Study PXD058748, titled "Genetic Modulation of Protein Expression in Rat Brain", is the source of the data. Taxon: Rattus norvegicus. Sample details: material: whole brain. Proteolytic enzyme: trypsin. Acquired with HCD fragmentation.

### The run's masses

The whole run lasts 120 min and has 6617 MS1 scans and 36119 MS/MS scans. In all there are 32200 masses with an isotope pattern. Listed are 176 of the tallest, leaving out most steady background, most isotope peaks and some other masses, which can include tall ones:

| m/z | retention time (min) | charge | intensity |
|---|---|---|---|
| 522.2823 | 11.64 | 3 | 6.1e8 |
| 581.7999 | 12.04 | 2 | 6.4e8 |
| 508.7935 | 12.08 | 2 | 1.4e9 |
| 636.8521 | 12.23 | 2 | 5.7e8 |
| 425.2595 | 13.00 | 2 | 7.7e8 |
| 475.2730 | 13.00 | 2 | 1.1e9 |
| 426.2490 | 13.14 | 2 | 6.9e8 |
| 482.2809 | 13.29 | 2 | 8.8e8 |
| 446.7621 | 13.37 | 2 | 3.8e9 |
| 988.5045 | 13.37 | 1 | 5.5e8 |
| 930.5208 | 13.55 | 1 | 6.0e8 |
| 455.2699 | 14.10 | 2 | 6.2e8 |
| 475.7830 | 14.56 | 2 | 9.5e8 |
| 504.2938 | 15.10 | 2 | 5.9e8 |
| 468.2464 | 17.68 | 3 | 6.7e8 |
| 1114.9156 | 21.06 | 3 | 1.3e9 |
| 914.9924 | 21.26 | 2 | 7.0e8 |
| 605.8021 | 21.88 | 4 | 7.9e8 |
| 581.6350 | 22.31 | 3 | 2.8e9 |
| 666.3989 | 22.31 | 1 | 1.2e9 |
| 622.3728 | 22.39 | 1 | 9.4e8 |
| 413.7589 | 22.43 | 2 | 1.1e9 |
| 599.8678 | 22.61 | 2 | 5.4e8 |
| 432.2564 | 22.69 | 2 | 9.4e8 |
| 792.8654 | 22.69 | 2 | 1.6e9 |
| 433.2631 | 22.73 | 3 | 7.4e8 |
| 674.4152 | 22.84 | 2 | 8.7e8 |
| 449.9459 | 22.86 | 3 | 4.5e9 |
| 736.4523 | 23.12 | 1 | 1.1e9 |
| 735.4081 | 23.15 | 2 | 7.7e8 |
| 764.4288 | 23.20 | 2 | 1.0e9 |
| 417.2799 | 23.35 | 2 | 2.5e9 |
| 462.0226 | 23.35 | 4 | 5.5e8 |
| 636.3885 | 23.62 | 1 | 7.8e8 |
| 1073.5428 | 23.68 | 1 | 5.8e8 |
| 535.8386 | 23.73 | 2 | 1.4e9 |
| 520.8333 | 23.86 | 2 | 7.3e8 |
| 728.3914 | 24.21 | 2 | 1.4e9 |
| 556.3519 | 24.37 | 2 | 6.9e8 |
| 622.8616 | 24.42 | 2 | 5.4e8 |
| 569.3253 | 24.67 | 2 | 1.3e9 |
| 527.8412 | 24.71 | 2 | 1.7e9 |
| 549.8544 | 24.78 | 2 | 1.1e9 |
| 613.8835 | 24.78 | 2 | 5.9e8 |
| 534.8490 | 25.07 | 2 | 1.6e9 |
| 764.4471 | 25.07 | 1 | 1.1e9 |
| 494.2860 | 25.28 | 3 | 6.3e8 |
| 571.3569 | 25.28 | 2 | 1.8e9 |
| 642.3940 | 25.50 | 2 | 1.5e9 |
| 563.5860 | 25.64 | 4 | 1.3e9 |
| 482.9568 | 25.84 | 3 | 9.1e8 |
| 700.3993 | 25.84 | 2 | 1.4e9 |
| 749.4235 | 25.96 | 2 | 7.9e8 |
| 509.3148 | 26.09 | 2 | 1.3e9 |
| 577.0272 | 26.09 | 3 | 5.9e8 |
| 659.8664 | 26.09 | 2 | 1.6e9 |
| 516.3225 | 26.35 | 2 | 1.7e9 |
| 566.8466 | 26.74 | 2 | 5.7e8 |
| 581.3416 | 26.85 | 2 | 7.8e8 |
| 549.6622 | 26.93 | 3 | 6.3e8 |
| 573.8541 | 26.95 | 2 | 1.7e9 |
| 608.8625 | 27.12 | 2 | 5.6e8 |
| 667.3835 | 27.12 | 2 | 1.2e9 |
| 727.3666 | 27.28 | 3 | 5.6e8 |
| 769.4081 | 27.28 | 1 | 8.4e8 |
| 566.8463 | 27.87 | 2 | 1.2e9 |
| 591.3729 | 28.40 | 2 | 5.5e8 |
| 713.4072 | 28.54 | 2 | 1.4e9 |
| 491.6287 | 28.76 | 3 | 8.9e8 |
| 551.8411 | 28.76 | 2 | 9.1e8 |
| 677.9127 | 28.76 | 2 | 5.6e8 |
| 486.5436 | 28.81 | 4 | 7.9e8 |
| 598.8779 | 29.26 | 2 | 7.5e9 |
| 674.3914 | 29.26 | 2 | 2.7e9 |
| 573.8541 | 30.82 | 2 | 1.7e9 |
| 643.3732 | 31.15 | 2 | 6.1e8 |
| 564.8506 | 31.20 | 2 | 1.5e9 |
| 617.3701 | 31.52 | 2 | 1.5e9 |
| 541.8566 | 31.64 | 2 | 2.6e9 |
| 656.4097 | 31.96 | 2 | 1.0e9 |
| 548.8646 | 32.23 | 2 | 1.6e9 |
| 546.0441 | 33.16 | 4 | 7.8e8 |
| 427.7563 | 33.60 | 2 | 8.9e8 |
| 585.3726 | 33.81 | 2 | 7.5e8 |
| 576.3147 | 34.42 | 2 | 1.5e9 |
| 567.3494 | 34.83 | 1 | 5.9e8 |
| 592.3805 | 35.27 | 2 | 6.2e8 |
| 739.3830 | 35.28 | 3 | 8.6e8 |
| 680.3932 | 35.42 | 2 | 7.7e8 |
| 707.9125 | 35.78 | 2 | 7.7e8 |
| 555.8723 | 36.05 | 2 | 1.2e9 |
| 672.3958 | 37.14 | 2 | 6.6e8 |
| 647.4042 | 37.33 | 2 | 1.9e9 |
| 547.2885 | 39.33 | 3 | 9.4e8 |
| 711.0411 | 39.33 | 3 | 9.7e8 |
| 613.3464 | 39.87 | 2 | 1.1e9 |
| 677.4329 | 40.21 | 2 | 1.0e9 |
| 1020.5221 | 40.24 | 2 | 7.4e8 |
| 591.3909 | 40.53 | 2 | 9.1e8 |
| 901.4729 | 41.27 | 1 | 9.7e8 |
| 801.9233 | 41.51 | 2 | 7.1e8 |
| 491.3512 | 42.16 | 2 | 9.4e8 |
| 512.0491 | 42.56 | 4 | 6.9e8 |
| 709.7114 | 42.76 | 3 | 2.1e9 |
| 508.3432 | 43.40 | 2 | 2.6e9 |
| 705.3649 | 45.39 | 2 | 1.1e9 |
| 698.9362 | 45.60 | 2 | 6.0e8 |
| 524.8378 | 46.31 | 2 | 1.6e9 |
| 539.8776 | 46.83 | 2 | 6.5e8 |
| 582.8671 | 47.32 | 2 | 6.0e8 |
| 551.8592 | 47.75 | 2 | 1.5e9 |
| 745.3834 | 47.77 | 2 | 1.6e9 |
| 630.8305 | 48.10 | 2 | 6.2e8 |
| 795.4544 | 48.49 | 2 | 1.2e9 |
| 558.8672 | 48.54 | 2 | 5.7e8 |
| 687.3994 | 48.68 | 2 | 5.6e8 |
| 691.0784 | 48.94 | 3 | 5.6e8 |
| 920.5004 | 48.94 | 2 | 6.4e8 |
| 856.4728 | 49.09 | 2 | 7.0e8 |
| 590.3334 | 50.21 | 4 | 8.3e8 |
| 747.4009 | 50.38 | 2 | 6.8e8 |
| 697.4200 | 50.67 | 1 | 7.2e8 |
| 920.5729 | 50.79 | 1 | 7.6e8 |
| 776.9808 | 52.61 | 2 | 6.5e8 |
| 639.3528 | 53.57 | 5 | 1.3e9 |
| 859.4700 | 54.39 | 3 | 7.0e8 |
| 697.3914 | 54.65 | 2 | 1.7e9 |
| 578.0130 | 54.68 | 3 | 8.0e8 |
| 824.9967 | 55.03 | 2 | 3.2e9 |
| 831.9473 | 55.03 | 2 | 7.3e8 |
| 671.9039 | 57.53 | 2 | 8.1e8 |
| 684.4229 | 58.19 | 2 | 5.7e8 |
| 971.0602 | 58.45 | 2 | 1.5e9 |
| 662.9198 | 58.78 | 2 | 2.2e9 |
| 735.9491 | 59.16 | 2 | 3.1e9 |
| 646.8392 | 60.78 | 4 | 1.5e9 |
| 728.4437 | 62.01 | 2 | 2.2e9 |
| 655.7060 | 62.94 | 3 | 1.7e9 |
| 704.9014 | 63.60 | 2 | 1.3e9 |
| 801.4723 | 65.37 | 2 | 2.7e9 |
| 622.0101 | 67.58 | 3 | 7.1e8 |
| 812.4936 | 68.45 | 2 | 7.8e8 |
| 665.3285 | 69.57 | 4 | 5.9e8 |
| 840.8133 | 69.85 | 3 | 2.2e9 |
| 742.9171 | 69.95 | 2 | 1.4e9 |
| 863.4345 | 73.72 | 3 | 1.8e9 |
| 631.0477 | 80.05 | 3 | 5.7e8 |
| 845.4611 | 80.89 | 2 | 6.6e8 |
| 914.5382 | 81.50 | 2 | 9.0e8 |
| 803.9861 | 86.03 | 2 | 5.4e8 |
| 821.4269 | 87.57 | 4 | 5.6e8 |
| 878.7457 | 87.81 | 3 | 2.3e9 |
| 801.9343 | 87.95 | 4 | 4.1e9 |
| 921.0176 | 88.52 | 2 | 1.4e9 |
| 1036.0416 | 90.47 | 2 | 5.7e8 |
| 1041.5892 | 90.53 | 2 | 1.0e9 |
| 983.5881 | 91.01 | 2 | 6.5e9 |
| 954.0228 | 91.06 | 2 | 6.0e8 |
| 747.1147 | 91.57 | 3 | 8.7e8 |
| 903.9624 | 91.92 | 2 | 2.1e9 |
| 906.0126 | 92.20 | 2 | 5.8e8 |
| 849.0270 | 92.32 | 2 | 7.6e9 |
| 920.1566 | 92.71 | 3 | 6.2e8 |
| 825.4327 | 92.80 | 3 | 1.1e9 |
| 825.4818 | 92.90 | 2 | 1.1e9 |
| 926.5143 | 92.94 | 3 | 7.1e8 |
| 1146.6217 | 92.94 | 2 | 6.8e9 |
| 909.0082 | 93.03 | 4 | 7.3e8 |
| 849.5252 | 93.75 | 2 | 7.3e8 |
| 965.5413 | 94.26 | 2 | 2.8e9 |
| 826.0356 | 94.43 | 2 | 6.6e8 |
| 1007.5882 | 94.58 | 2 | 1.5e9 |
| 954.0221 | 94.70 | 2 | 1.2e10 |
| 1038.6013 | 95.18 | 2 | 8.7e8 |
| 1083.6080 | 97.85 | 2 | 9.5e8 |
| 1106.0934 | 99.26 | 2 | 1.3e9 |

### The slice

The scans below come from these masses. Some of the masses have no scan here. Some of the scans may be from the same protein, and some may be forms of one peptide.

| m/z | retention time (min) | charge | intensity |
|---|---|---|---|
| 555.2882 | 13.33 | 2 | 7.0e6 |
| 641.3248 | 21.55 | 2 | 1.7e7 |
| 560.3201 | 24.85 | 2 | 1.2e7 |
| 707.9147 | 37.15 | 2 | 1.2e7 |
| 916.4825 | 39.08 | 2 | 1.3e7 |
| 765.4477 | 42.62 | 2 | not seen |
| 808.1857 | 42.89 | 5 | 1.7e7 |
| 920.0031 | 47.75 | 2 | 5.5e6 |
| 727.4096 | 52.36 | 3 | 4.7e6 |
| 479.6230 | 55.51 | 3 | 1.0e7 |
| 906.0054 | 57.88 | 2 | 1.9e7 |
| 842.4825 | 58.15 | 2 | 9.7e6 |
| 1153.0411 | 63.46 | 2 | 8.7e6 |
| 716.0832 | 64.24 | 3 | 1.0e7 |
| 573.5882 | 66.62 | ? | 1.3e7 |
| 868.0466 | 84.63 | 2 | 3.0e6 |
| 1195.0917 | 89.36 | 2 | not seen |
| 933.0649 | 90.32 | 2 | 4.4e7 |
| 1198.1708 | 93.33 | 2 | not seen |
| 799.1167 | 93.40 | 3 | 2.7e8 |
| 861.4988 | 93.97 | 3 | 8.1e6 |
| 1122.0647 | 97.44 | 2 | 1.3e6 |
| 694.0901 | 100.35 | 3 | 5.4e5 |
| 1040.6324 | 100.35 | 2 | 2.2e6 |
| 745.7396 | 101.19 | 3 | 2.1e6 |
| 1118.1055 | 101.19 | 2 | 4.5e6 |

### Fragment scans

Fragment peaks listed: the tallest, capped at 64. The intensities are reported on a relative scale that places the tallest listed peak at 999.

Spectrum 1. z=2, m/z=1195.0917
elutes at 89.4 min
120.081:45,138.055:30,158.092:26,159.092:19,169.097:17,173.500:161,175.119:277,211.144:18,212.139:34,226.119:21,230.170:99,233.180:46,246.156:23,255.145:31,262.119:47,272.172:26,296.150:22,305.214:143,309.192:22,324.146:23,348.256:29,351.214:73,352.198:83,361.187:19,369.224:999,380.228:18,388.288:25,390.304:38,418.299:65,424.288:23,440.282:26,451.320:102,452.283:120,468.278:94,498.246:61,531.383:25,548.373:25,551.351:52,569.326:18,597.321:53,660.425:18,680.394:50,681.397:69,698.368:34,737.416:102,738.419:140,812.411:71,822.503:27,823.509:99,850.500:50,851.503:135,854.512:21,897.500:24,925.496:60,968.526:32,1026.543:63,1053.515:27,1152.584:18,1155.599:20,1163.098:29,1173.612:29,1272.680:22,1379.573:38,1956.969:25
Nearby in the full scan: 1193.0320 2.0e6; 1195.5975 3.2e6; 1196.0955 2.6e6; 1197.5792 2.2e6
Match: (tmtpro)-YETNLTFVGC(cam)VGM(ox)LDPPR
Certainty: high
Source protein: Sarcoplasmic/endoplasmic reticulum calcium ATPase 2 (Atp2a2, P11507)
Ion assignments: immonium F = 120.081, y1-NH3 = 158.092, y1 = 175.119, y2-NH3 = 255.145, y2 = 272.172, cleaved tag = 305.214, y3-H2O = 351.214, y3-NH3 = 352.198, y3 = 369.224, a1 = 440.282, b1 = 468.278, a2 = 569.326, b2 = 597.321, b3 = 698.368, b4 = 812.411, a5 = 897.500, b5 = 925.496, b6 = 1026.543, y10-CH4SO = 1053.515, y11-CH4SO = 1152.584, b7-H2O = 1155.599, p-CH4SO^2+ = 1163.098, b7 = 1173.612, b8 = 1272.680, b15-CH4SO = 1956.969

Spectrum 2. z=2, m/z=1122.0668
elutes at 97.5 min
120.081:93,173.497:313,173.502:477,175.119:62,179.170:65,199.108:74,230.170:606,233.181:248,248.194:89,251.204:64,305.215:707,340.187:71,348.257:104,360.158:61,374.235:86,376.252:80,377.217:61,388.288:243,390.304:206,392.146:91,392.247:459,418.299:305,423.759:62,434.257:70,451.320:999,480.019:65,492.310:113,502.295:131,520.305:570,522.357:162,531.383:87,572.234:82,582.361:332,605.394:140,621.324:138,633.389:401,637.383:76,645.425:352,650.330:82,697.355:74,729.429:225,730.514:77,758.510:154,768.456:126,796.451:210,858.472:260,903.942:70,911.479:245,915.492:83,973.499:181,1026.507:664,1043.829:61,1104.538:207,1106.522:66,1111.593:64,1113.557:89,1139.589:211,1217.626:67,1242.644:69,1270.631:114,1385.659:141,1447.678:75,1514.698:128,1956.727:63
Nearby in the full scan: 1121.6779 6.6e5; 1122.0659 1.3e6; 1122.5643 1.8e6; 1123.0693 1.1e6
Match: (tmtpro)-SQLYDDLMDEFMK(tmtpro)
Certainty: high
Source protein: Malic enzyme (Me2, A0A0G2K502)
Ion assignments: immonium F = 120.081, cleaved tag = 305.215, internal DLM = 360.158, internal DEF = 392.146, b1 = 392.247, y1 = 451.320, a2 = 492.310, b2-H2O = 502.295, b2 = 520.305, y2 = 582.361, a3 = 605.394, b3 = 633.389, y3 = 729.429, a4 = 768.456, b4 = 796.451, y4 = 858.472, b5 = 911.479, y5 = 973.499, b6 = 1026.507, y6 = 1104.538, a7 = 1111.593, p-NH3^2+ = 1113.557, b7 = 1139.589, y7 = 1217.626, a8 = 1242.644, b8 = 1270.631, b9 = 1385.659, y9 = 1447.678, b10 = 1514.698

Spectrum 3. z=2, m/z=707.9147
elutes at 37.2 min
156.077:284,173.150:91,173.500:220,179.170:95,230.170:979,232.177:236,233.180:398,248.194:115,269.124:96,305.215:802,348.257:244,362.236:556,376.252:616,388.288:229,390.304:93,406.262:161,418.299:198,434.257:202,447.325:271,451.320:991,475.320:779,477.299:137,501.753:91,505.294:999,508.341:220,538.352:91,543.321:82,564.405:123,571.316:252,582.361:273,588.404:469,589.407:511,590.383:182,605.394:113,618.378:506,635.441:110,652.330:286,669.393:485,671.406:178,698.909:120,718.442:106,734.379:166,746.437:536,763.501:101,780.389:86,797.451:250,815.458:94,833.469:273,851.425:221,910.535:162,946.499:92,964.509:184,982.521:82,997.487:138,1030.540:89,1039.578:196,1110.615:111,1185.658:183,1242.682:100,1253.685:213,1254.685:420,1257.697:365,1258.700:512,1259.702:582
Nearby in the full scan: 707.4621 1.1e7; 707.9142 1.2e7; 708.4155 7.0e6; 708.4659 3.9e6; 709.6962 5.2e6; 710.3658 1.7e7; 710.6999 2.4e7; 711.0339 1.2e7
Match: (tmtpro)-AEIQSMK(tmtpro)
Certainty: high
Source protein: Guided entry of tail-anchored proteins factor 1 (Get1, Q6P6S5)
Ion assignments: cleaved tag = 305.215, a1 = 348.257, b1 = 376.252, y1 = 451.320, a2 = 477.299, b2 = 505.294, y2 = 582.361, a3 = 590.383, b3 = 618.378, y3 = 669.393, p-H2O^2+ = 698.909, a4 = 718.442, b4 = 746.437, y4 = 797.451, b5-H2O = 815.458, b5 = 833.469, y5 = 910.535, b6-H2O = 946.499, b6 = 964.509, y6 = 1039.578

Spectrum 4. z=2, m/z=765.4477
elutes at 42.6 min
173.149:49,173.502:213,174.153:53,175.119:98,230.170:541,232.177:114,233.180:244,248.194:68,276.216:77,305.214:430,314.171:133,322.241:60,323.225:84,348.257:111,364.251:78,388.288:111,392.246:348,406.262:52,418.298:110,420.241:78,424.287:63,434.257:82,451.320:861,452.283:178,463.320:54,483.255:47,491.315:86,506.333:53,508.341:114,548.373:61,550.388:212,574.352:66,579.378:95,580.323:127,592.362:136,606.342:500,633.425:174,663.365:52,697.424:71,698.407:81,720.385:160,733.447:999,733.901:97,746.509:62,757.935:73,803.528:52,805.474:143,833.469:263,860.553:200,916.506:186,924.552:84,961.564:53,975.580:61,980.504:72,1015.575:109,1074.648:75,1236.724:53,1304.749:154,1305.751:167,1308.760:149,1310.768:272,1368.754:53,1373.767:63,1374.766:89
Match: (tmtpro)-SVDGGLM(ox)VK(tmtpro)
Certainty: high
Source protein: Afadin (Afdn, O35889)
Ion assignments: cleaved tag = 305.214, a1 = 364.251, b1 = 392.246, y1 = 451.320, a2 = 463.320, b2 = 491.315, y2 = 550.388, b3 = 606.342, y3-CH4SO = 633.425, b4 = 663.365, y3 = 697.424, b5 = 720.385, p-CH4SO^2+ = 733.447, y4-CH4SO = 746.509, y5-CH4SO = 803.528, a6 = 805.474, b6 = 833.469, y6-CH4SO = 860.553, b7-CH4SO = 916.506, y6 = 924.552, y7-CH4SO = 975.580, b7 = 980.504, b8-CH4SO = 1015.575, y8-CH4SO = 1074.648

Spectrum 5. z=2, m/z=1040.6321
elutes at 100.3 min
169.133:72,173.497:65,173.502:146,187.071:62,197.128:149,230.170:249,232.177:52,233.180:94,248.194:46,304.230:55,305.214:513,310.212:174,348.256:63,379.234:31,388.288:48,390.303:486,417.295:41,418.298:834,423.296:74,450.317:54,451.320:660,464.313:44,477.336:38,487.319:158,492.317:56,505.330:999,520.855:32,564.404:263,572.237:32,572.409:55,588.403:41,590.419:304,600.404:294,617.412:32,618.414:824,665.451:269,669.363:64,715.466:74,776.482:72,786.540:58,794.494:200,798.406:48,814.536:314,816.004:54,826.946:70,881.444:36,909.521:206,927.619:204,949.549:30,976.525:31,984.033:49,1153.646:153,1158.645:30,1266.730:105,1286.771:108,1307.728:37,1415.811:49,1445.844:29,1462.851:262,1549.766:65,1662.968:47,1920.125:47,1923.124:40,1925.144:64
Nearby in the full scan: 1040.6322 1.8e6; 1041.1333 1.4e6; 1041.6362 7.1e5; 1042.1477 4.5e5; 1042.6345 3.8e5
Match: (tmtpro)-ISLPVILMDETLK(tmtpro)
Certainty: high
Source protein: Sarcoplasmic/endoplasmic reticulum calcium ATPase 2 (Atp2a2, P11507)
Ion assignments: internal PV-CO = 169.133, internal PV = 197.128, cleaved tag = 305.214, internal LPV = 310.212, a1 = 390.303, b1 = 418.298, internal LPVI = 423.296, y1 = 451.320, a2 = 477.336, b2-H2O = 487.319, b2 = 505.330, y2 = 564.404, a3 = 590.419, b3-H2O = 600.404, b3 = 618.414, y3 = 665.451, internal PVILMD = 669.363, b4 = 715.466, y4-H2O = 776.482, a5 = 786.540, y4 = 794.494, b5 = 814.536, y5 = 909.521, b6 = 927.619, y7 = 1153.646, y8 = 1266.730, b9 = 1286.771, b10 = 1415.811, y10 = 1462.851, y12 = 1662.968

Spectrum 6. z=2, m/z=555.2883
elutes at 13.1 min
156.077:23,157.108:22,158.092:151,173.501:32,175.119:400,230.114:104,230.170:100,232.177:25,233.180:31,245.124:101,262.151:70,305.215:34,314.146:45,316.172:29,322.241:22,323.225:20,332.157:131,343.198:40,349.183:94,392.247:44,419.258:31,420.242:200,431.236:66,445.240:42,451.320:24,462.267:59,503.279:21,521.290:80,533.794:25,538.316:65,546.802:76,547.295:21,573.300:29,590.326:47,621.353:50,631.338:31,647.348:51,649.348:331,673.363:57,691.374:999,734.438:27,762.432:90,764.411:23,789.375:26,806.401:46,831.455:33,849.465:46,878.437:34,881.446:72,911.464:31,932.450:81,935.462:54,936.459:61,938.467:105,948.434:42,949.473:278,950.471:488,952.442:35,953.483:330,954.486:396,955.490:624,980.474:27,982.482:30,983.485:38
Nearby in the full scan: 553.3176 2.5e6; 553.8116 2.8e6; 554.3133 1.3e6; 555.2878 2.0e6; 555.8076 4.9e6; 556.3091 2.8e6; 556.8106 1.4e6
Match: (tmtpro)-NMEAGAGR
Certainty: very low
Source protein: Triokinase/FMN cyclase (Tkfc, Q4KLZ6), if the peptide is right
Ion assignments: y1-H2O = 157.108, y1-NH3 = 158.092, y1 = 175.119, cleaved tag = 305.215, b1 = 419.258, y5 = 431.236, b6 = 878.437, b7 = 935.462, b7 isotope = 936.459
Likely co-fragmented peptide: (tmtpro)-DTQISSR, 2+, precursor 555.81. Ions: y2 = 262.151, y3 = 349.183, y4 = 462.267, b2 = 521.290, y5 = 590.326, b3 = 649.348, y6 = 691.374, b4 = 762.432, b5 = 849.465

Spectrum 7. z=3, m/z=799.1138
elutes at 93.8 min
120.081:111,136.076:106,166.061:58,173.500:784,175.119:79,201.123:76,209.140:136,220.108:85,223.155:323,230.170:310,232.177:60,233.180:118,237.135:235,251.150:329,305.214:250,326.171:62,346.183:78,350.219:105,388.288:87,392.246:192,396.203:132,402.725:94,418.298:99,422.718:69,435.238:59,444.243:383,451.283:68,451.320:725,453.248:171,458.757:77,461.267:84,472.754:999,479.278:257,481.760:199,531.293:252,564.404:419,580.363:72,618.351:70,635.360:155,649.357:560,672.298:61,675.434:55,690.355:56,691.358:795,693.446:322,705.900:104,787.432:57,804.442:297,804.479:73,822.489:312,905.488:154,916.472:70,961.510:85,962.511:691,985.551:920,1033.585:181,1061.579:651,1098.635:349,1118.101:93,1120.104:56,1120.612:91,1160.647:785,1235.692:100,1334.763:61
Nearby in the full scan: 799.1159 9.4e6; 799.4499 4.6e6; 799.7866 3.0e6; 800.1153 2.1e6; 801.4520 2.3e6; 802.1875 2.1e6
Match: (tmtpro)-SSPDLTGVVHIYEELK(tmtpro)
Certainty: high
Source protein: Target of myb1 like 2 membrane trafficking protein (Tom1l2, A0A8I5ZP70)
Ion assignments: immonium Y = 136.076, internal VH-CO = 209.140, internal HI-CO = 223.155, internal VH = 237.135, internal HI = 251.150, cleaved tag = 305.214, internal PDL = 326.171, internal VHI = 350.219, b1 = 392.246, a2 = 451.283, y1 = 451.320, b2-H2O = 461.267, b2 = 479.278, y2 = 564.404, y7^2+ = 618.351, b10^2+ = 649.357, y3-H2O = 675.434, b4 = 691.358, y3 = 693.446, b11^2+ = 705.900, b12^2+ = 787.432, b5 = 804.442, y4-H2O = 804.479, y4 = 822.489, b6 = 905.488, b14^2+ = 916.472, b7 = 962.511, y5 = 985.551, a8 = 1033.585, b8 = 1061.579, y6 = 1098.635, b9 = 1160.647, y7 = 1235.692, y8 = 1334.763

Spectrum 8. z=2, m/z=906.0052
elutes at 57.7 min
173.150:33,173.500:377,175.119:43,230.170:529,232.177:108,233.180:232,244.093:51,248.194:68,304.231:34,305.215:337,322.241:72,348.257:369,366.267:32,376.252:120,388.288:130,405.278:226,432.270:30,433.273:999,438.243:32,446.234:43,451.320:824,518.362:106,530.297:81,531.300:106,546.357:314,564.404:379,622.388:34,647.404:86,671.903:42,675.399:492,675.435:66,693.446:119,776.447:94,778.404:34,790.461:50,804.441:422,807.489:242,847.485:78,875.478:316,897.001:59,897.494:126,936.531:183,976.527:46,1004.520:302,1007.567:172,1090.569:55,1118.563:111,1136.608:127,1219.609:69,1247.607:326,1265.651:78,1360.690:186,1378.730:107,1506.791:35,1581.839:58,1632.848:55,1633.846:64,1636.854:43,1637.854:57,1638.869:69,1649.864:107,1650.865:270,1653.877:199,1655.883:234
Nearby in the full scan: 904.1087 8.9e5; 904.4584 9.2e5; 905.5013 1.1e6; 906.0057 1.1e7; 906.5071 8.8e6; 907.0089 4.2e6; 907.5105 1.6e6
Match: (tmtpro)-QLEEAENELK(tmtpro)
Certainty: high
Source protein: Laminin subunit gamma-1 (Lamc1, F1MAA7)
Ion assignments: internal EN = 244.093, cleaved tag = 305.215, a1 = 405.278, b1 = 433.273, y1 = 451.320, a2 = 518.362, b2 = 546.357, y2 = 564.404, a3 = 647.404, b3 = 675.399, y3-H2O = 675.435, y3 = 693.446, a4 = 776.447, y4-NH3 = 790.461, b4 = 804.441, y4 = 807.489, a5 = 847.485, b5 = 875.478, p-H2O^2+ = 897.001, p-NH3^2+ = 897.494, y5 = 936.531, a6 = 976.527, b6 = 1004.520, y6 = 1007.567, a7 = 1090.569, b7 = 1118.563, y7 = 1136.608, a8 = 1219.609, b8 = 1247.607, y8 = 1265.651, b9 = 1360.690, y9 = 1378.730

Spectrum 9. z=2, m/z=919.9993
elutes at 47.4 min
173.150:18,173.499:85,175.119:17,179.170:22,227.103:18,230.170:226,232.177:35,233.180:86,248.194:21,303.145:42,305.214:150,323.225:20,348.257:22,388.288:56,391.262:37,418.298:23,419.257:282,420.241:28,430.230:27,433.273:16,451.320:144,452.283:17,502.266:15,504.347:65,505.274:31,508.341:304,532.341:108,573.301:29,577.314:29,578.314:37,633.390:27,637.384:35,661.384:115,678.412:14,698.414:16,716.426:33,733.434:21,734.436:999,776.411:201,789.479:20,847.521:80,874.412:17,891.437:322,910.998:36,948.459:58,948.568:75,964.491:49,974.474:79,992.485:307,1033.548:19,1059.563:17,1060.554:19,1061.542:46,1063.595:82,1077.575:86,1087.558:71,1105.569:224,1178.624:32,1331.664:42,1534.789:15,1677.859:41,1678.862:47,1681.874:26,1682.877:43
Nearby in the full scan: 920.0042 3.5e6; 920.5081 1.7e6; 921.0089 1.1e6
Match: (tmtpro)-NLEDDTLPEGK(tmtpro)
Certainty: high
Source protein: Zinc finger protein 638 (Zfp638, A0ABK0LYF2)
Ion assignments: internal PE = 227.103, cleaved tag = 305.214, a1 = 391.262, b1 = 419.257, y1 = 451.320, a2 = 504.347, y2 = 508.341, b2 = 532.341, a3 = 633.390, y3 = 637.384, b3 = 661.384, y4-H2O = 716.426, y4 = 734.436, b4 = 776.411, y5 = 847.521, b5-NH3 = 874.412, b5 = 891.437, p-H2O^2+ = 910.998, y6 = 948.568, a6 = 964.491, b6-H2O = 974.474, b6 = 992.485, y7 = 1063.595, a7 = 1077.575, b7-H2O = 1087.558, b7 = 1105.569, y8 = 1178.624, b9 = 1331.664

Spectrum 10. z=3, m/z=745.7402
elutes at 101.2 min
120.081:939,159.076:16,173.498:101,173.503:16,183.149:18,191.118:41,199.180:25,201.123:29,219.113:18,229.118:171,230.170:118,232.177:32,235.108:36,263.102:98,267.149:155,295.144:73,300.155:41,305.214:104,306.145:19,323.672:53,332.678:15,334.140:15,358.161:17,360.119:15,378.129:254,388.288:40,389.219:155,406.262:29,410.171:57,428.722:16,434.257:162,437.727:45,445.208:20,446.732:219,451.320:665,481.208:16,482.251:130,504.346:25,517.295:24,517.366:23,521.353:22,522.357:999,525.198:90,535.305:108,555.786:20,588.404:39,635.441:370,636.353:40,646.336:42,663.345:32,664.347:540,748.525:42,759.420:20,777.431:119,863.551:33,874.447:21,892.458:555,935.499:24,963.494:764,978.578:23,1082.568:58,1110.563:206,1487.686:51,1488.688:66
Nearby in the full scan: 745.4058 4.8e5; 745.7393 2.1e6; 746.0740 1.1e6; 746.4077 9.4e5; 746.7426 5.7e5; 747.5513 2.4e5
Match: (tmtpro)-ETELDAFFDDLLAK(tmtpro)
Certainty: high
Source protein: Secretagogin (Scgn, Q6R556)
Ion assignments: immonium F = 120.081, internal AF-CO = 191.118, internal LD-CO = 201.123, internal AF = 219.113, internal LD = 229.118, internal FD-CO = 235.108, internal FD = 263.102, internal FF-CO = 267.149, internal FF = 295.144, internal LDA = 300.155, cleaved tag = 305.214, internal DAF = 334.140, internal ELD = 358.161, internal FDD = 378.129, a1 = 406.262, internal FFD = 410.171, b1 = 434.257, y1 = 451.320, internal DAFF = 481.208, y2-H2O = 504.346, b2-H2O = 517.295, y2 = 522.357, internal FFDD = 525.198, b2 = 535.305, y3 = 635.441, a3 = 636.353, b3-H2O = 646.336, b3 = 664.347, y4 = 748.525, b4-H2O = 759.420, b4 = 777.431, y5 = 863.551, b5-H2O = 874.447, b5 = 892.458, a6 = 935.499, b6 = 963.494, y6 = 978.578, a7 = 1082.568, b7 = 1110.563, b10 = 1487.686, b10 isotope = 1488.688

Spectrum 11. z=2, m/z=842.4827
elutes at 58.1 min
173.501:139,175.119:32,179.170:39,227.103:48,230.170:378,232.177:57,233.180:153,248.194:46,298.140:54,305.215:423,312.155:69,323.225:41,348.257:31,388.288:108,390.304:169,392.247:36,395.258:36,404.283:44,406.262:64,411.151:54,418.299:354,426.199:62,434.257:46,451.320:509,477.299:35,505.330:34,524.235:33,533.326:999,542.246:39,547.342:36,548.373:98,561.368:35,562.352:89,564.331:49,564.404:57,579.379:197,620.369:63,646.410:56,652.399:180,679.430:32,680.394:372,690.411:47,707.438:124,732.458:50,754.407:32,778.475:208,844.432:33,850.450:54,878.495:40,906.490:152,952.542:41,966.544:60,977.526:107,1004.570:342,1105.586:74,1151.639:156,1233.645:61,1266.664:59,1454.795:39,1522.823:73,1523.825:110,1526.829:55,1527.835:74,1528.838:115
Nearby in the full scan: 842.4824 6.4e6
Match: (tmtpro)-LDFPEAQQK(tmtpro)
Certainty: high
Source protein: Zinc finger protein 638 (Zfp638, A0ABK0LYF2)
Ion assignments: internal PE = 227.103, internal PEA = 298.140, cleaved tag = 305.215, a1 = 390.304, b1 = 418.299, internal PEAQ = 426.199, y1 = 451.320, a2 = 505.330, b2 = 533.326, y2-H2O = 561.368, y2-NH3 = 562.352, y2 = 579.379, a3 = 652.399, b3 = 680.394, y3-NH3 = 690.411, y3 = 707.438, y4 = 778.475, a5 = 878.495, b5 = 906.490, b6 = 977.526, y6 = 1004.570, b7 = 1105.586, y7 = 1151.639, b8 = 1233.645, y8 = 1266.664

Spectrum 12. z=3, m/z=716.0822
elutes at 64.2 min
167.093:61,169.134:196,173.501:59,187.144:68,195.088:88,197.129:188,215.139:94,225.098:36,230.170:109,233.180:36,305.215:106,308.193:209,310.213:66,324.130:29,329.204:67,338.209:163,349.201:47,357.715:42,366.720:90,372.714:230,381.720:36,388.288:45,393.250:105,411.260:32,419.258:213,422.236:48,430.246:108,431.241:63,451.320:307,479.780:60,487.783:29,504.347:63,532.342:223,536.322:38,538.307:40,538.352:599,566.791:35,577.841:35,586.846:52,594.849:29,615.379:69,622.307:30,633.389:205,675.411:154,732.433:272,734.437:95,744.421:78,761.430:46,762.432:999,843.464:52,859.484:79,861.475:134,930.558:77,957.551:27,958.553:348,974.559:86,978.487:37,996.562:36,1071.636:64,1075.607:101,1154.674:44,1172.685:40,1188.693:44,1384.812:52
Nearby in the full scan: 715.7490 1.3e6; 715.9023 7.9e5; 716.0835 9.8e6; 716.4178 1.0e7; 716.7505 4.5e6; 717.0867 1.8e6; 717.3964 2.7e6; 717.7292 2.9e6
Match: (tmtpro)-NITEPVITLEGHSK(tmtpro)
Certainty: high
Source protein: Coronin-6 (Coro6, Q920J3)
Ion assignments: internal GH-CO = 167.093, internal PV-CO = 169.134, internal IT-CO = 187.144, internal GH = 195.088, internal PV = 197.129, internal IT = 215.139, internal HS = 225.098, cleaved tag = 305.215, internal PVI = 310.213, internal EGH = 324.130, y3-H2O^2+ = 329.204, y3^2+ = 338.209, y4-H2O^2+ = 357.715, y4^2+ = 366.720, internal PVIT = 411.260, b1 = 419.258, y5-H2O^2+ = 422.236, y5^2+ = 431.241, y1 = 451.320, y6^2+ = 487.783, a2 = 504.347, b2 = 532.342, y7^2+ = 538.307, y2 = 538.352, y8^2+ = 594.849, b3-H2O = 615.379, b3 = 633.389, y3 = 675.411, y4 = 732.433, a4 = 734.437, b4-H2O = 744.421, b4 = 762.432, y5-H2O = 843.464, b5 = 859.484, y5 = 861.475, a6 = 930.558, b6 = 958.553, y6 = 974.559, b7 = 1071.636, y7 = 1075.607, b8-H2O = 1154.674, b8 = 1172.685, y8 = 1188.693, y10 = 1384.812

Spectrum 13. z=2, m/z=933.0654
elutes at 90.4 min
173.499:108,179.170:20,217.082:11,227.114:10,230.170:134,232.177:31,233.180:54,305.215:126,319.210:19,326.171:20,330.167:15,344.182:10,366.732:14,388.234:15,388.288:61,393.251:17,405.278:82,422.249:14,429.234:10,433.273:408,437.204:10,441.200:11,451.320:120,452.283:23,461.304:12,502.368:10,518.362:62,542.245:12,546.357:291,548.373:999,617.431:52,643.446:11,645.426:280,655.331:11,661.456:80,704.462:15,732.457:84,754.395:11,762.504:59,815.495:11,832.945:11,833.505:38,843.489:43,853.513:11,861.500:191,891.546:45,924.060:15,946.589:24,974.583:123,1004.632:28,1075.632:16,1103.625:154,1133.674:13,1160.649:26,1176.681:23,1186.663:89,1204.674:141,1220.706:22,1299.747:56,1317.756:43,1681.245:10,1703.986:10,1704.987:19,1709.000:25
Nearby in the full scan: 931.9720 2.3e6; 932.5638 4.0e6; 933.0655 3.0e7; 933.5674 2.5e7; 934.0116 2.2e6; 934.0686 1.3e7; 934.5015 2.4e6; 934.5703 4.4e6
Match: (tmtpro)-QLVSELETLPK(tmtpro)
Certainty: high
Source protein: Coiled-coil domain-containing protein 22 (Ccdc22, P86182)
Ion assignments: internal SE = 217.082, cleaved tag = 305.215, internal LET-H2O = 326.171, internal SEL = 330.167, internal LET = 344.182, a1 = 405.278, internal LVSE = 429.234, b1 = 433.273, y1 = 451.320, a2 = 518.362, b2 = 546.357, y2 = 548.373, a3 = 617.431, y3-H2O = 643.446, b3 = 645.426, y3 = 661.456, a4 = 704.462, b4 = 732.457, y4 = 762.504, a5 = 833.505, b5-H2O = 843.489, b5 = 861.500, y5 = 891.546, p-H2O^2+ = 924.060, a6 = 946.589, b6 = 974.583, y6 = 1004.632, a7 = 1075.632, b7 = 1103.625, y7 = 1133.674, a8 = 1176.681, b8-H2O = 1186.663, b8 = 1204.674, y8 = 1220.706, b9-H2O = 1299.747, b9 = 1317.756

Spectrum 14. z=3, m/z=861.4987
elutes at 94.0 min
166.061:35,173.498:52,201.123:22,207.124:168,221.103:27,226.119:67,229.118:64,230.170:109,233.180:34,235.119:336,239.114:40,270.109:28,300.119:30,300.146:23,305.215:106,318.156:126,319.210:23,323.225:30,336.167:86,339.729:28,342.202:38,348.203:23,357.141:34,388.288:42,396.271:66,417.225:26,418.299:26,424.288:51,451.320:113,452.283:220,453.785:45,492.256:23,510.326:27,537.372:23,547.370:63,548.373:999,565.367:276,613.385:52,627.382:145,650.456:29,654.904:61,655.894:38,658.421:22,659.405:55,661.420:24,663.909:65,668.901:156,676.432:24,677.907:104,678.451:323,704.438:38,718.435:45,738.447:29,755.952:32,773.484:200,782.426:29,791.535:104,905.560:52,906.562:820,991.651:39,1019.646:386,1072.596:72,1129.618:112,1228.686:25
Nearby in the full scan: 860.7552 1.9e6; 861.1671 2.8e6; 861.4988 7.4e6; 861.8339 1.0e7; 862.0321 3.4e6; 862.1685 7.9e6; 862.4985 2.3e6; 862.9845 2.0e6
Match: (tmtpro)-FLLLDLPHTVGPDSPQPK(tmtpro)
Certainty: high
Source protein: Formin 1 (Fmn1, D4A4Y9)
Ion assignments: internal TV = 201.123, internal PH-CO = 207.124, internal HT-H2O = 221.103, internal PQ = 226.119, internal LD = 229.118, internal PH = 235.119, internal HT = 239.114, internal GPD = 270.109, internal PDS = 300.119, cleaved tag = 305.215, internal PHT-H2O = 318.156, internal PHT = 336.167, internal LLD = 342.202, internal LPH = 348.203, internal GPDS = 357.141, a1 = 424.288, y1 = 451.320, b1 = 452.283, internal PHTVG = 492.256, a2 = 537.372, y2 = 548.373, b2 = 565.367, b8^2+ = 627.382, a3 = 650.456, y3-H2O = 658.421, y3-NH3 = 659.405, b9-H2O^2+ = 668.901, y3 = 676.432, b9^2+ = 677.907, b3 = 678.451, b10-H2O^2+ = 718.435, b11^2+ = 755.952, y4 = 773.484, y12^2+ = 782.426, b4 = 791.535, b5 = 906.562, a6 = 991.651, b6 = 1019.646, y7 = 1072.596, y8 = 1129.618, y9 = 1228.686

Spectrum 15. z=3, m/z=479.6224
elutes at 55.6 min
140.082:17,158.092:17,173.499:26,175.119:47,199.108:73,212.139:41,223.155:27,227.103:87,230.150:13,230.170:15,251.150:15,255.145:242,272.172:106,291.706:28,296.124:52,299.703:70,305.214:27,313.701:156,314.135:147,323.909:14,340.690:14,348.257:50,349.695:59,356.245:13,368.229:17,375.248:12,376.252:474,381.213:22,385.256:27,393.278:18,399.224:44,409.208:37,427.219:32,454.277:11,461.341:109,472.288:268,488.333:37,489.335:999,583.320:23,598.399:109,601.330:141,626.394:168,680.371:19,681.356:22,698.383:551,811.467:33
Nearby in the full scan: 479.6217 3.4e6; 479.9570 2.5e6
Match: (tmtpro)-ALHIPESLPR
Certainty: high
Source protein: Carboxypeptidase (Ctsa, A6JXC2)
Ion assignments: y1-NH3 = 158.092, y1 = 175.119, internal PE-CO = 199.108, internal LH-CO = 223.155, internal PE = 227.103, internal LH = 251.150, y2-NH3 = 255.145, y2 = 272.172, internal PES-H2O = 296.124, cleaved tag = 305.214, b3^2+ = 313.701, internal PES = 314.135, y6-H2O^2+ = 340.690, a1 = 348.257, y6^2+ = 349.695, y3-NH3 = 368.229, b1 = 376.252, y3 = 385.256, internal IPES = 427.219, y4-H2O = 454.277, a2 = 461.341, y4 = 472.288, b2 = 489.335, y5-H2O = 583.320, a3 = 598.399, y5 = 601.330, b3 = 626.394, y6-H2O = 680.371, y6-NH3 = 681.356, y6 = 698.383, y7 = 811.467

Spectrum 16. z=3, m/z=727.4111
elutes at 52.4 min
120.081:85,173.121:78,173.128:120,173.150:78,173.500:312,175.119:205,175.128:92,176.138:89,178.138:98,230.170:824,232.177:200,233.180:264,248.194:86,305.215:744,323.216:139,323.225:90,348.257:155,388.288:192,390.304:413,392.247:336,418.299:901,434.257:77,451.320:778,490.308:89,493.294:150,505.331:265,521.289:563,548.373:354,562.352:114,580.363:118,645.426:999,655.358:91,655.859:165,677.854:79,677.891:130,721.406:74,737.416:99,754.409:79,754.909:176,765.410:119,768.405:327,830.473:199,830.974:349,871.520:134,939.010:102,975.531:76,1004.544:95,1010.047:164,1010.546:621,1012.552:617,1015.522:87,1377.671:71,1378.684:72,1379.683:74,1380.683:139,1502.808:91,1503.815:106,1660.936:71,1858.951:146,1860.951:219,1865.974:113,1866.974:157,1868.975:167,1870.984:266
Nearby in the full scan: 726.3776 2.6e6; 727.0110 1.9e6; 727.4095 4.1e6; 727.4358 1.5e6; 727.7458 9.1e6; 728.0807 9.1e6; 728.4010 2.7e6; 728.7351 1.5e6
Match: (tmtpro)-SEPFSTSLRPEPPK(tmtpro)
Certainty: high
Source protein: Bromodomain containing 4 (Brd4, D3ZGX8)
Ion assignments: immonium F = 120.081, cleaved tag = 305.215, y3^2+ = 323.216, b1 = 392.247, y1 = 451.320, a2 = 493.294, b2 = 521.289, y2 = 548.373, y3 = 645.426, b9^2+ = 655.358, p-H2O^3+ = 721.406, a4 = 737.416, b4 = 765.410, b11^2+ = 768.405, y12^2+ = 830.473, y12^2+ isotope = 830.974, y5 = 871.520

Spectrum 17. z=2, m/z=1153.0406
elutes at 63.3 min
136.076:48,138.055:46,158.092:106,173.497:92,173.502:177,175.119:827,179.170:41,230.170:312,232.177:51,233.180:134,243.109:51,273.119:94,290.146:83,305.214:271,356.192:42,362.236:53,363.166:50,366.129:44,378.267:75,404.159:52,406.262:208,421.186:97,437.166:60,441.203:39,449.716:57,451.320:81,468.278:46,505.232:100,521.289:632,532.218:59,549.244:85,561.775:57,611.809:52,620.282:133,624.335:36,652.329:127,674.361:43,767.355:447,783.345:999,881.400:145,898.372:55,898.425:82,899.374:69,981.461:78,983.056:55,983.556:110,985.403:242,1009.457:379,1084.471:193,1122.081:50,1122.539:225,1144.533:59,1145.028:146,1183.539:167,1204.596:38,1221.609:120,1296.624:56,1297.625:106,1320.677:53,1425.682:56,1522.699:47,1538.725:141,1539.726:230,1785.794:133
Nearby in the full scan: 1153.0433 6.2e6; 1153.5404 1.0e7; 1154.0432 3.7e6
Match: (tmtpro)-TDMDNQIVVSDYAQMDR
Certainty: high
Source protein: T-complex protein 1 subunit delta (Cct4, Q7TPB1)
Ion assignments: immonium Y = 136.076, y1-NH3 = 158.092, y1 = 175.119, internal NQ = 243.109, y2-NH3 = 273.119, y2 = 290.146, cleaved tag = 305.214, internal NQI = 356.192, internal YAQ = 363.166, internal SDY = 366.129, a1 = 378.267, y3-NH3 = 404.159, b1 = 406.262, y3 = 421.186, internal SDYA = 437.166, b2 = 521.289, y4-NH3 = 532.218, y4 = 549.244, y5 = 620.282, a3 = 624.335, b3 = 652.329, b4 = 767.355, y6 = 783.345, b5 = 881.400, y7 = 898.372, a6 = 981.461, y8 = 985.403, b6 = 1009.457, y9 = 1084.471, b7 = 1122.539, p-NH3^2+ = 1144.533, p-NH3^2+ isotope = 1145.028, y10 = 1183.539, b8 = 1221.609, y11 = 1296.624, b9 = 1320.677, y13 = 1538.725, y13 isotope = 1539.726

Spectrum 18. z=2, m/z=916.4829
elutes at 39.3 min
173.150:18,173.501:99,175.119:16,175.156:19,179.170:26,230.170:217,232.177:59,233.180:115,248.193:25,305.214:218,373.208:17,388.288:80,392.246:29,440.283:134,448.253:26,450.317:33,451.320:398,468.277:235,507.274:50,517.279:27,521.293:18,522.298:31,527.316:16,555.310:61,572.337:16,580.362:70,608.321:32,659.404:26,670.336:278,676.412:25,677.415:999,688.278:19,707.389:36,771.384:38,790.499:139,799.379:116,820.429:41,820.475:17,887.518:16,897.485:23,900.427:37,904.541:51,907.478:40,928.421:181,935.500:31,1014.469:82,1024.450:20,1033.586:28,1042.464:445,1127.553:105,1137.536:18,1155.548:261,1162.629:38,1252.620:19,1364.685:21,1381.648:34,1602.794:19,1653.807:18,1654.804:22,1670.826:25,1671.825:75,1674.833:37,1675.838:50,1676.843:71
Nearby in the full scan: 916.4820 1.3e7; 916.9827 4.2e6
Match: (tmtpro)-YSDEENLPEK(tmtpro)
Certainty: high
Source protein: Allograft inflammatory factor 1-like (Aif1l, A0ABK0LGL3)
Ion assignments: cleaved tag = 305.214, a1 = 440.283, y1 = 451.320, b1 = 468.277, a2 = 527.316, b2 = 555.310, y2 = 580.362, y3-H2O = 659.404, b3 = 670.336, y3 = 677.415, a4 = 771.384, y4 = 790.499, b4 = 799.379, y5-NH3 = 887.518, a5 = 900.427, y5 = 904.541, p-H2O^2+ = 907.478, b5 = 928.421, a6 = 1014.469, b6-H2O = 1024.450, y6 = 1033.586, b6 = 1042.464, a7 = 1127.553, b7-H2O = 1137.536, b7 = 1155.548, y7 = 1162.629, y9 = 1364.685, b9 = 1381.648

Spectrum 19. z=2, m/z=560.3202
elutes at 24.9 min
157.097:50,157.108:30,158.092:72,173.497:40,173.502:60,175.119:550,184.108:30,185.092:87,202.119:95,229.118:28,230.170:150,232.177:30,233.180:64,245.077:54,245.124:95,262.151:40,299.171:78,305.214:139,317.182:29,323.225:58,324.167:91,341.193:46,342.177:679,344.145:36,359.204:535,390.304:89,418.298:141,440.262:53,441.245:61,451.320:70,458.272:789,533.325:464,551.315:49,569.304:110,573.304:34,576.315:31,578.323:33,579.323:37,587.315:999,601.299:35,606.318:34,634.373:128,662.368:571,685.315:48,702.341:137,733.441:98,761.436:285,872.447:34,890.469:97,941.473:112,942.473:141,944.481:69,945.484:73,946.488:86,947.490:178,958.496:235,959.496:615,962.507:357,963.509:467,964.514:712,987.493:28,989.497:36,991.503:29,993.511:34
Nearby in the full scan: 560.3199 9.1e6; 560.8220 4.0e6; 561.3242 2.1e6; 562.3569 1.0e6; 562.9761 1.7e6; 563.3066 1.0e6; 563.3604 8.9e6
Match: (tmtpro)-IDEVPSR
Certainty: high
Source protein: Coiled-coil domain-containing protein 93 (Ccdc93, Q5BJT7)
Ion assignments: internal PS-CO = 157.097, y1-H2O = 157.108, y1-NH3 = 158.092, y1 = 175.119, internal PS = 185.092, internal EV = 229.118, internal DE = 245.077, y2-NH3 = 245.124, y2 = 262.151, cleaved tag = 305.214, y3-H2O = 341.193, y3-NH3 = 342.177, internal DEV = 344.145, y3 = 359.204, a1 = 390.304, b1 = 418.298, y4-H2O = 440.262, y4-NH3 = 441.245, y4 = 458.272, b2 = 533.325, p-H2O^2+ = 551.315, y5-H2O = 569.304, y5 = 587.315, a3 = 634.373, b3 = 662.368, y6-NH3 = 685.315, y6 = 702.341, a4 = 733.441, b4 = 761.436

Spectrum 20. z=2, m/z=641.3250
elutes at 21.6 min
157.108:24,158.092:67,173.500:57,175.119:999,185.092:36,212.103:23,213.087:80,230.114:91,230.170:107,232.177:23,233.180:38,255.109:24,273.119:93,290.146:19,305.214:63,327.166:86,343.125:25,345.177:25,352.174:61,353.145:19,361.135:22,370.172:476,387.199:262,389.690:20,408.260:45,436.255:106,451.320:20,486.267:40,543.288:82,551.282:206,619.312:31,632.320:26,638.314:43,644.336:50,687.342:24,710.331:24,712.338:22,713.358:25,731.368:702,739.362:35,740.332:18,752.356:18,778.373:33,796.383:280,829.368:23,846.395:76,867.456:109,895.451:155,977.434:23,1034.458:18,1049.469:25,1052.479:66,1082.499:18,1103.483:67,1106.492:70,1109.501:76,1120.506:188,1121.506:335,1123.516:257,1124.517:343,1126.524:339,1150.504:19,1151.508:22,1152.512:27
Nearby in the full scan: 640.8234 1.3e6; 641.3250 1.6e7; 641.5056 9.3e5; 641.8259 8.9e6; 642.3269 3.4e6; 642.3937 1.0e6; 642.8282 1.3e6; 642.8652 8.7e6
Match: (tmtpro)-MDSTGVPDR
Certainty: high
Source protein: Adenylate cyclase type 6 (Adcy6, Q03343) (or a close relative)
Ion assignments: y1-H2O = 157.108, y1-NH3 = 158.092, y1 = 175.119, internal PD-CO = 185.092, internal PD = 213.087, y2-NH3 = 273.119, y2 = 290.146, cleaved tag = 305.214, internal STGV = 345.177, internal DSTG = 361.135, y3-NH3 = 370.172, y3 = 387.199, a1 = 408.260, b1 = 436.255, y4 = 486.267, y5 = 543.288, b2 = 551.282, p-H2O^2+ = 632.320, b3 = 638.314, y6 = 644.336, y7-H2O = 713.358, y7 = 731.368, b4 = 739.362, b5-H2O = 778.373, b5 = 796.383, y8-NH3 = 829.368, y8 = 846.395, a6 = 867.456, b6 = 895.451

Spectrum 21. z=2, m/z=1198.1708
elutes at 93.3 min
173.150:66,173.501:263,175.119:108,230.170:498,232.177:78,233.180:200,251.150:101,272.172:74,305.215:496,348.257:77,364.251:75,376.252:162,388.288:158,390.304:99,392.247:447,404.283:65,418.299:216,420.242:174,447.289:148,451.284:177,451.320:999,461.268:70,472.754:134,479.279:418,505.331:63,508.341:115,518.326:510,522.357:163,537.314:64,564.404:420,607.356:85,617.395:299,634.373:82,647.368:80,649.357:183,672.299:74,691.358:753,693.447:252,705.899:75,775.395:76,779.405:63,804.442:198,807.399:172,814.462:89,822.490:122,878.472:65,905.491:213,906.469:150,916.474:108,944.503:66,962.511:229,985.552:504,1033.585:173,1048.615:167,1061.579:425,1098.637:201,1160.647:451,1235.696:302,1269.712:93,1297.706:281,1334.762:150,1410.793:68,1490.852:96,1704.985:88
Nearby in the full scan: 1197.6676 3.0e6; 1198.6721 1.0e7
The same neutral mass as scan 7, in a different charge state and at about the same time. Shared peaks include that scan's y1, y2, y3, y4, y5, y6, y7 and y8.
Match: (tmtpro)-SSPDLTGVVHIYEELK(tmtpro)
Certainty: high
Source protein: Target of myb1 like 2 membrane trafficking protein (Tom1l2, A0A8I5ZP70)
Ion assignments: internal HI = 251.150, cleaved tag = 305.215, a1 = 364.251, b1 = 392.247, a2 = 451.284, y1 = 451.320, b2-H2O = 461.268, b2 = 479.279, y2 = 564.404, b10^2+ = 649.357, b4 = 691.358, y3 = 693.447, b11^2+ = 705.899, b5 = 804.442, y4 = 822.490, b6 = 905.491, b14^2+ = 916.474, b7-H2O = 944.503, b7 = 962.511, y5 = 985.552, a8 = 1033.585, b8 = 1061.579, y6 = 1098.637, b9 = 1160.647, y7 = 1235.696, a10 = 1269.712, b10 = 1297.706, y8 = 1334.762, b11 = 1410.793, y10 = 1490.852, y12 = 1704.985

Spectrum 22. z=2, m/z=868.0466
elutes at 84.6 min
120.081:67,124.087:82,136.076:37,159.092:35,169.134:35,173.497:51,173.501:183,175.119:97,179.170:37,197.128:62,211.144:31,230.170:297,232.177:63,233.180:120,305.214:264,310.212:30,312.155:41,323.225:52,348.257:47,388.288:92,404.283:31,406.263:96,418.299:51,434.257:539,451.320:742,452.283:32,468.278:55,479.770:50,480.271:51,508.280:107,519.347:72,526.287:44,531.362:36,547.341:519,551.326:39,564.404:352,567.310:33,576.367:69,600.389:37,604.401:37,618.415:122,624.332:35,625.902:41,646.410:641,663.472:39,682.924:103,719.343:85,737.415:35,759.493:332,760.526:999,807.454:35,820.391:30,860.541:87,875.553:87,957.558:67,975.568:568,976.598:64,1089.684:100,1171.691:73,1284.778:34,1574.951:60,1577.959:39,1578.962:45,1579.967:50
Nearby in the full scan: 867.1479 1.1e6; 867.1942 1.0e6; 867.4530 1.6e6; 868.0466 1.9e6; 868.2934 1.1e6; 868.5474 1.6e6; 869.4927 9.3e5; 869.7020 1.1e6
Match: (tmtpro)-ELVITDPVIK(tmtpro)
Certainty: high
Source protein: Arginine-glutamic acid dipeptide repeats protein (Rere, Q62901)
Ion assignments: internal PV-CO = 169.134, internal PV = 197.128, cleaved tag = 305.214, internal PVI = 310.212, internal DPV = 312.155, a1 = 406.263, b1 = 434.257, y1 = 451.320, a2 = 519.347, b2 = 547.341, y2 = 564.404, a3 = 618.415, b3 = 646.410, y3 = 663.472, b4 = 759.493, y4 = 760.526, b5 = 860.541, y5 = 875.553, b6-H2O = 957.558, b6 = 975.568, y6 = 976.598, y7 = 1089.684, b8 = 1171.691, b9 = 1284.778

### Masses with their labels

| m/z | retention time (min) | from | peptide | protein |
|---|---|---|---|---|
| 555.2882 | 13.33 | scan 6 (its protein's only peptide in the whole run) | (tmtpro)-NMEAGAGR (only a guess) | Tkfc, if the peptide is right (rests on one peptide) |
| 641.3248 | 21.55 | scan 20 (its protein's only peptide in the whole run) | (tmtpro)-MDSTGVPDR | Adcy6 (or a close relative) (rests on one peptide) |
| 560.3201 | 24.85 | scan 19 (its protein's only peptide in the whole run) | (tmtpro)-IDEVPSR | Ccdc93 (rests on one peptide) |
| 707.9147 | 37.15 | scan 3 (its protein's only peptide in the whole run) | (tmtpro)-AEIQSMK(tmtpro) | Get1 (rests on one peptide) |
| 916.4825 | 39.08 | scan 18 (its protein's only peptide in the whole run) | (tmtpro)-YSDEENLPEK(tmtpro) | Aif1l (rests on one peptide) |
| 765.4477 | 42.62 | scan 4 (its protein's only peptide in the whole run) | (tmtpro)-SVDGGLM(ox)VK(tmtpro) | Afdn (rests on one peptide) |
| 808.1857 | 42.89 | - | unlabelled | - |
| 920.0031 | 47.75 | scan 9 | (tmtpro)-NLEDDTLPEGK(tmtpro) | Zfp638 |
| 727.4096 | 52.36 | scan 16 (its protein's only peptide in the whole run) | (tmtpro)-SEPFSTSLRPEPPK(tmtpro) | Brd4 (rests on one peptide) |
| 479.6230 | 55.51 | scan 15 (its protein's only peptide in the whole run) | (tmtpro)-ALHIPESLPR | Ctsa (rests on one peptide) |
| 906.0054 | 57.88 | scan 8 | (tmtpro)-QLEEAENELK(tmtpro) | Lamc1 |
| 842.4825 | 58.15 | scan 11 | (tmtpro)-LDFPEAQQK(tmtpro) | Zfp638 |
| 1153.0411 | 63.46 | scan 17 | (tmtpro)-TDMDNQIVVSDYAQMDR | Cct4 |
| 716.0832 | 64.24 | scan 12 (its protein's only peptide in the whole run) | (tmtpro)-NITEPVITLEGHSK(tmtpro) | Coro6 (rests on one peptide) |
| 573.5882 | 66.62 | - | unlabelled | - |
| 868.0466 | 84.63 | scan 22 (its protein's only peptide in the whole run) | (tmtpro)-ELVITDPVIK(tmtpro) | Rere (rests on one peptide) |
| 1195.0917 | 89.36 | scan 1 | (tmtpro)-YETNLTFVGC(cam)VGM(ox)LDPPR | Atp2a2 |
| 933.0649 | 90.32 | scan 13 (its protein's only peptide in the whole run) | (tmtpro)-QLVSELETLPK(tmtpro) | Ccdc22 (rests on one peptide) |
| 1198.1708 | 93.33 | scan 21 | (tmtpro)-SSPDLTGVVHIYEELK(tmtpro) | Tom1l2 |
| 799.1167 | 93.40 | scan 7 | (tmtpro)-SSPDLTGVVHIYEELK(tmtpro) | Tom1l2 |
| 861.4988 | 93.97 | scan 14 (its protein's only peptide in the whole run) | (tmtpro)-FLLLDLPHTVGPDSPQPK(tmtpro) | Fmn1 (rests on one peptide) |
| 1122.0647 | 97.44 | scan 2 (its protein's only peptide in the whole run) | (tmtpro)-SQLYDDLMDEFMK(tmtpro) | Me2 (rests on one peptide) |
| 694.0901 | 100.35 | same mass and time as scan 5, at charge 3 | (tmtpro)-ISLPVILMDETLK(tmtpro) | Atp2a2 |
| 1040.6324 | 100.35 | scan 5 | (tmtpro)-ISLPVILMDETLK(tmtpro) | Atp2a2 |
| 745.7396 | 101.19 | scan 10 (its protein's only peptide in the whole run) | (tmtpro)-ETELDAFFDDLLAK(tmtpro) | Scgn (rests on one peptide) |
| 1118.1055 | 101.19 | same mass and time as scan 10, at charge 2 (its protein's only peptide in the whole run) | (tmtpro)-ETELDAFFDDLLAK(tmtpro) | Scgn (rests on one peptide) |

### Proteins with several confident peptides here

- Scans 1 and 5: 2 peptides of Sarcoplasmic/endoplasmic reticulum calcium ATPase 2 (Atp2a2, P11507). These scans cover residues 586-603 and 972-984 of its 1043 residues.
- Scans 9 and 11: 2 peptides of Zinc finger protein 638 (Zfp638, A0ABK0LYF2). These scans cover residues 183-191 and 739-749 of its 2017 residues.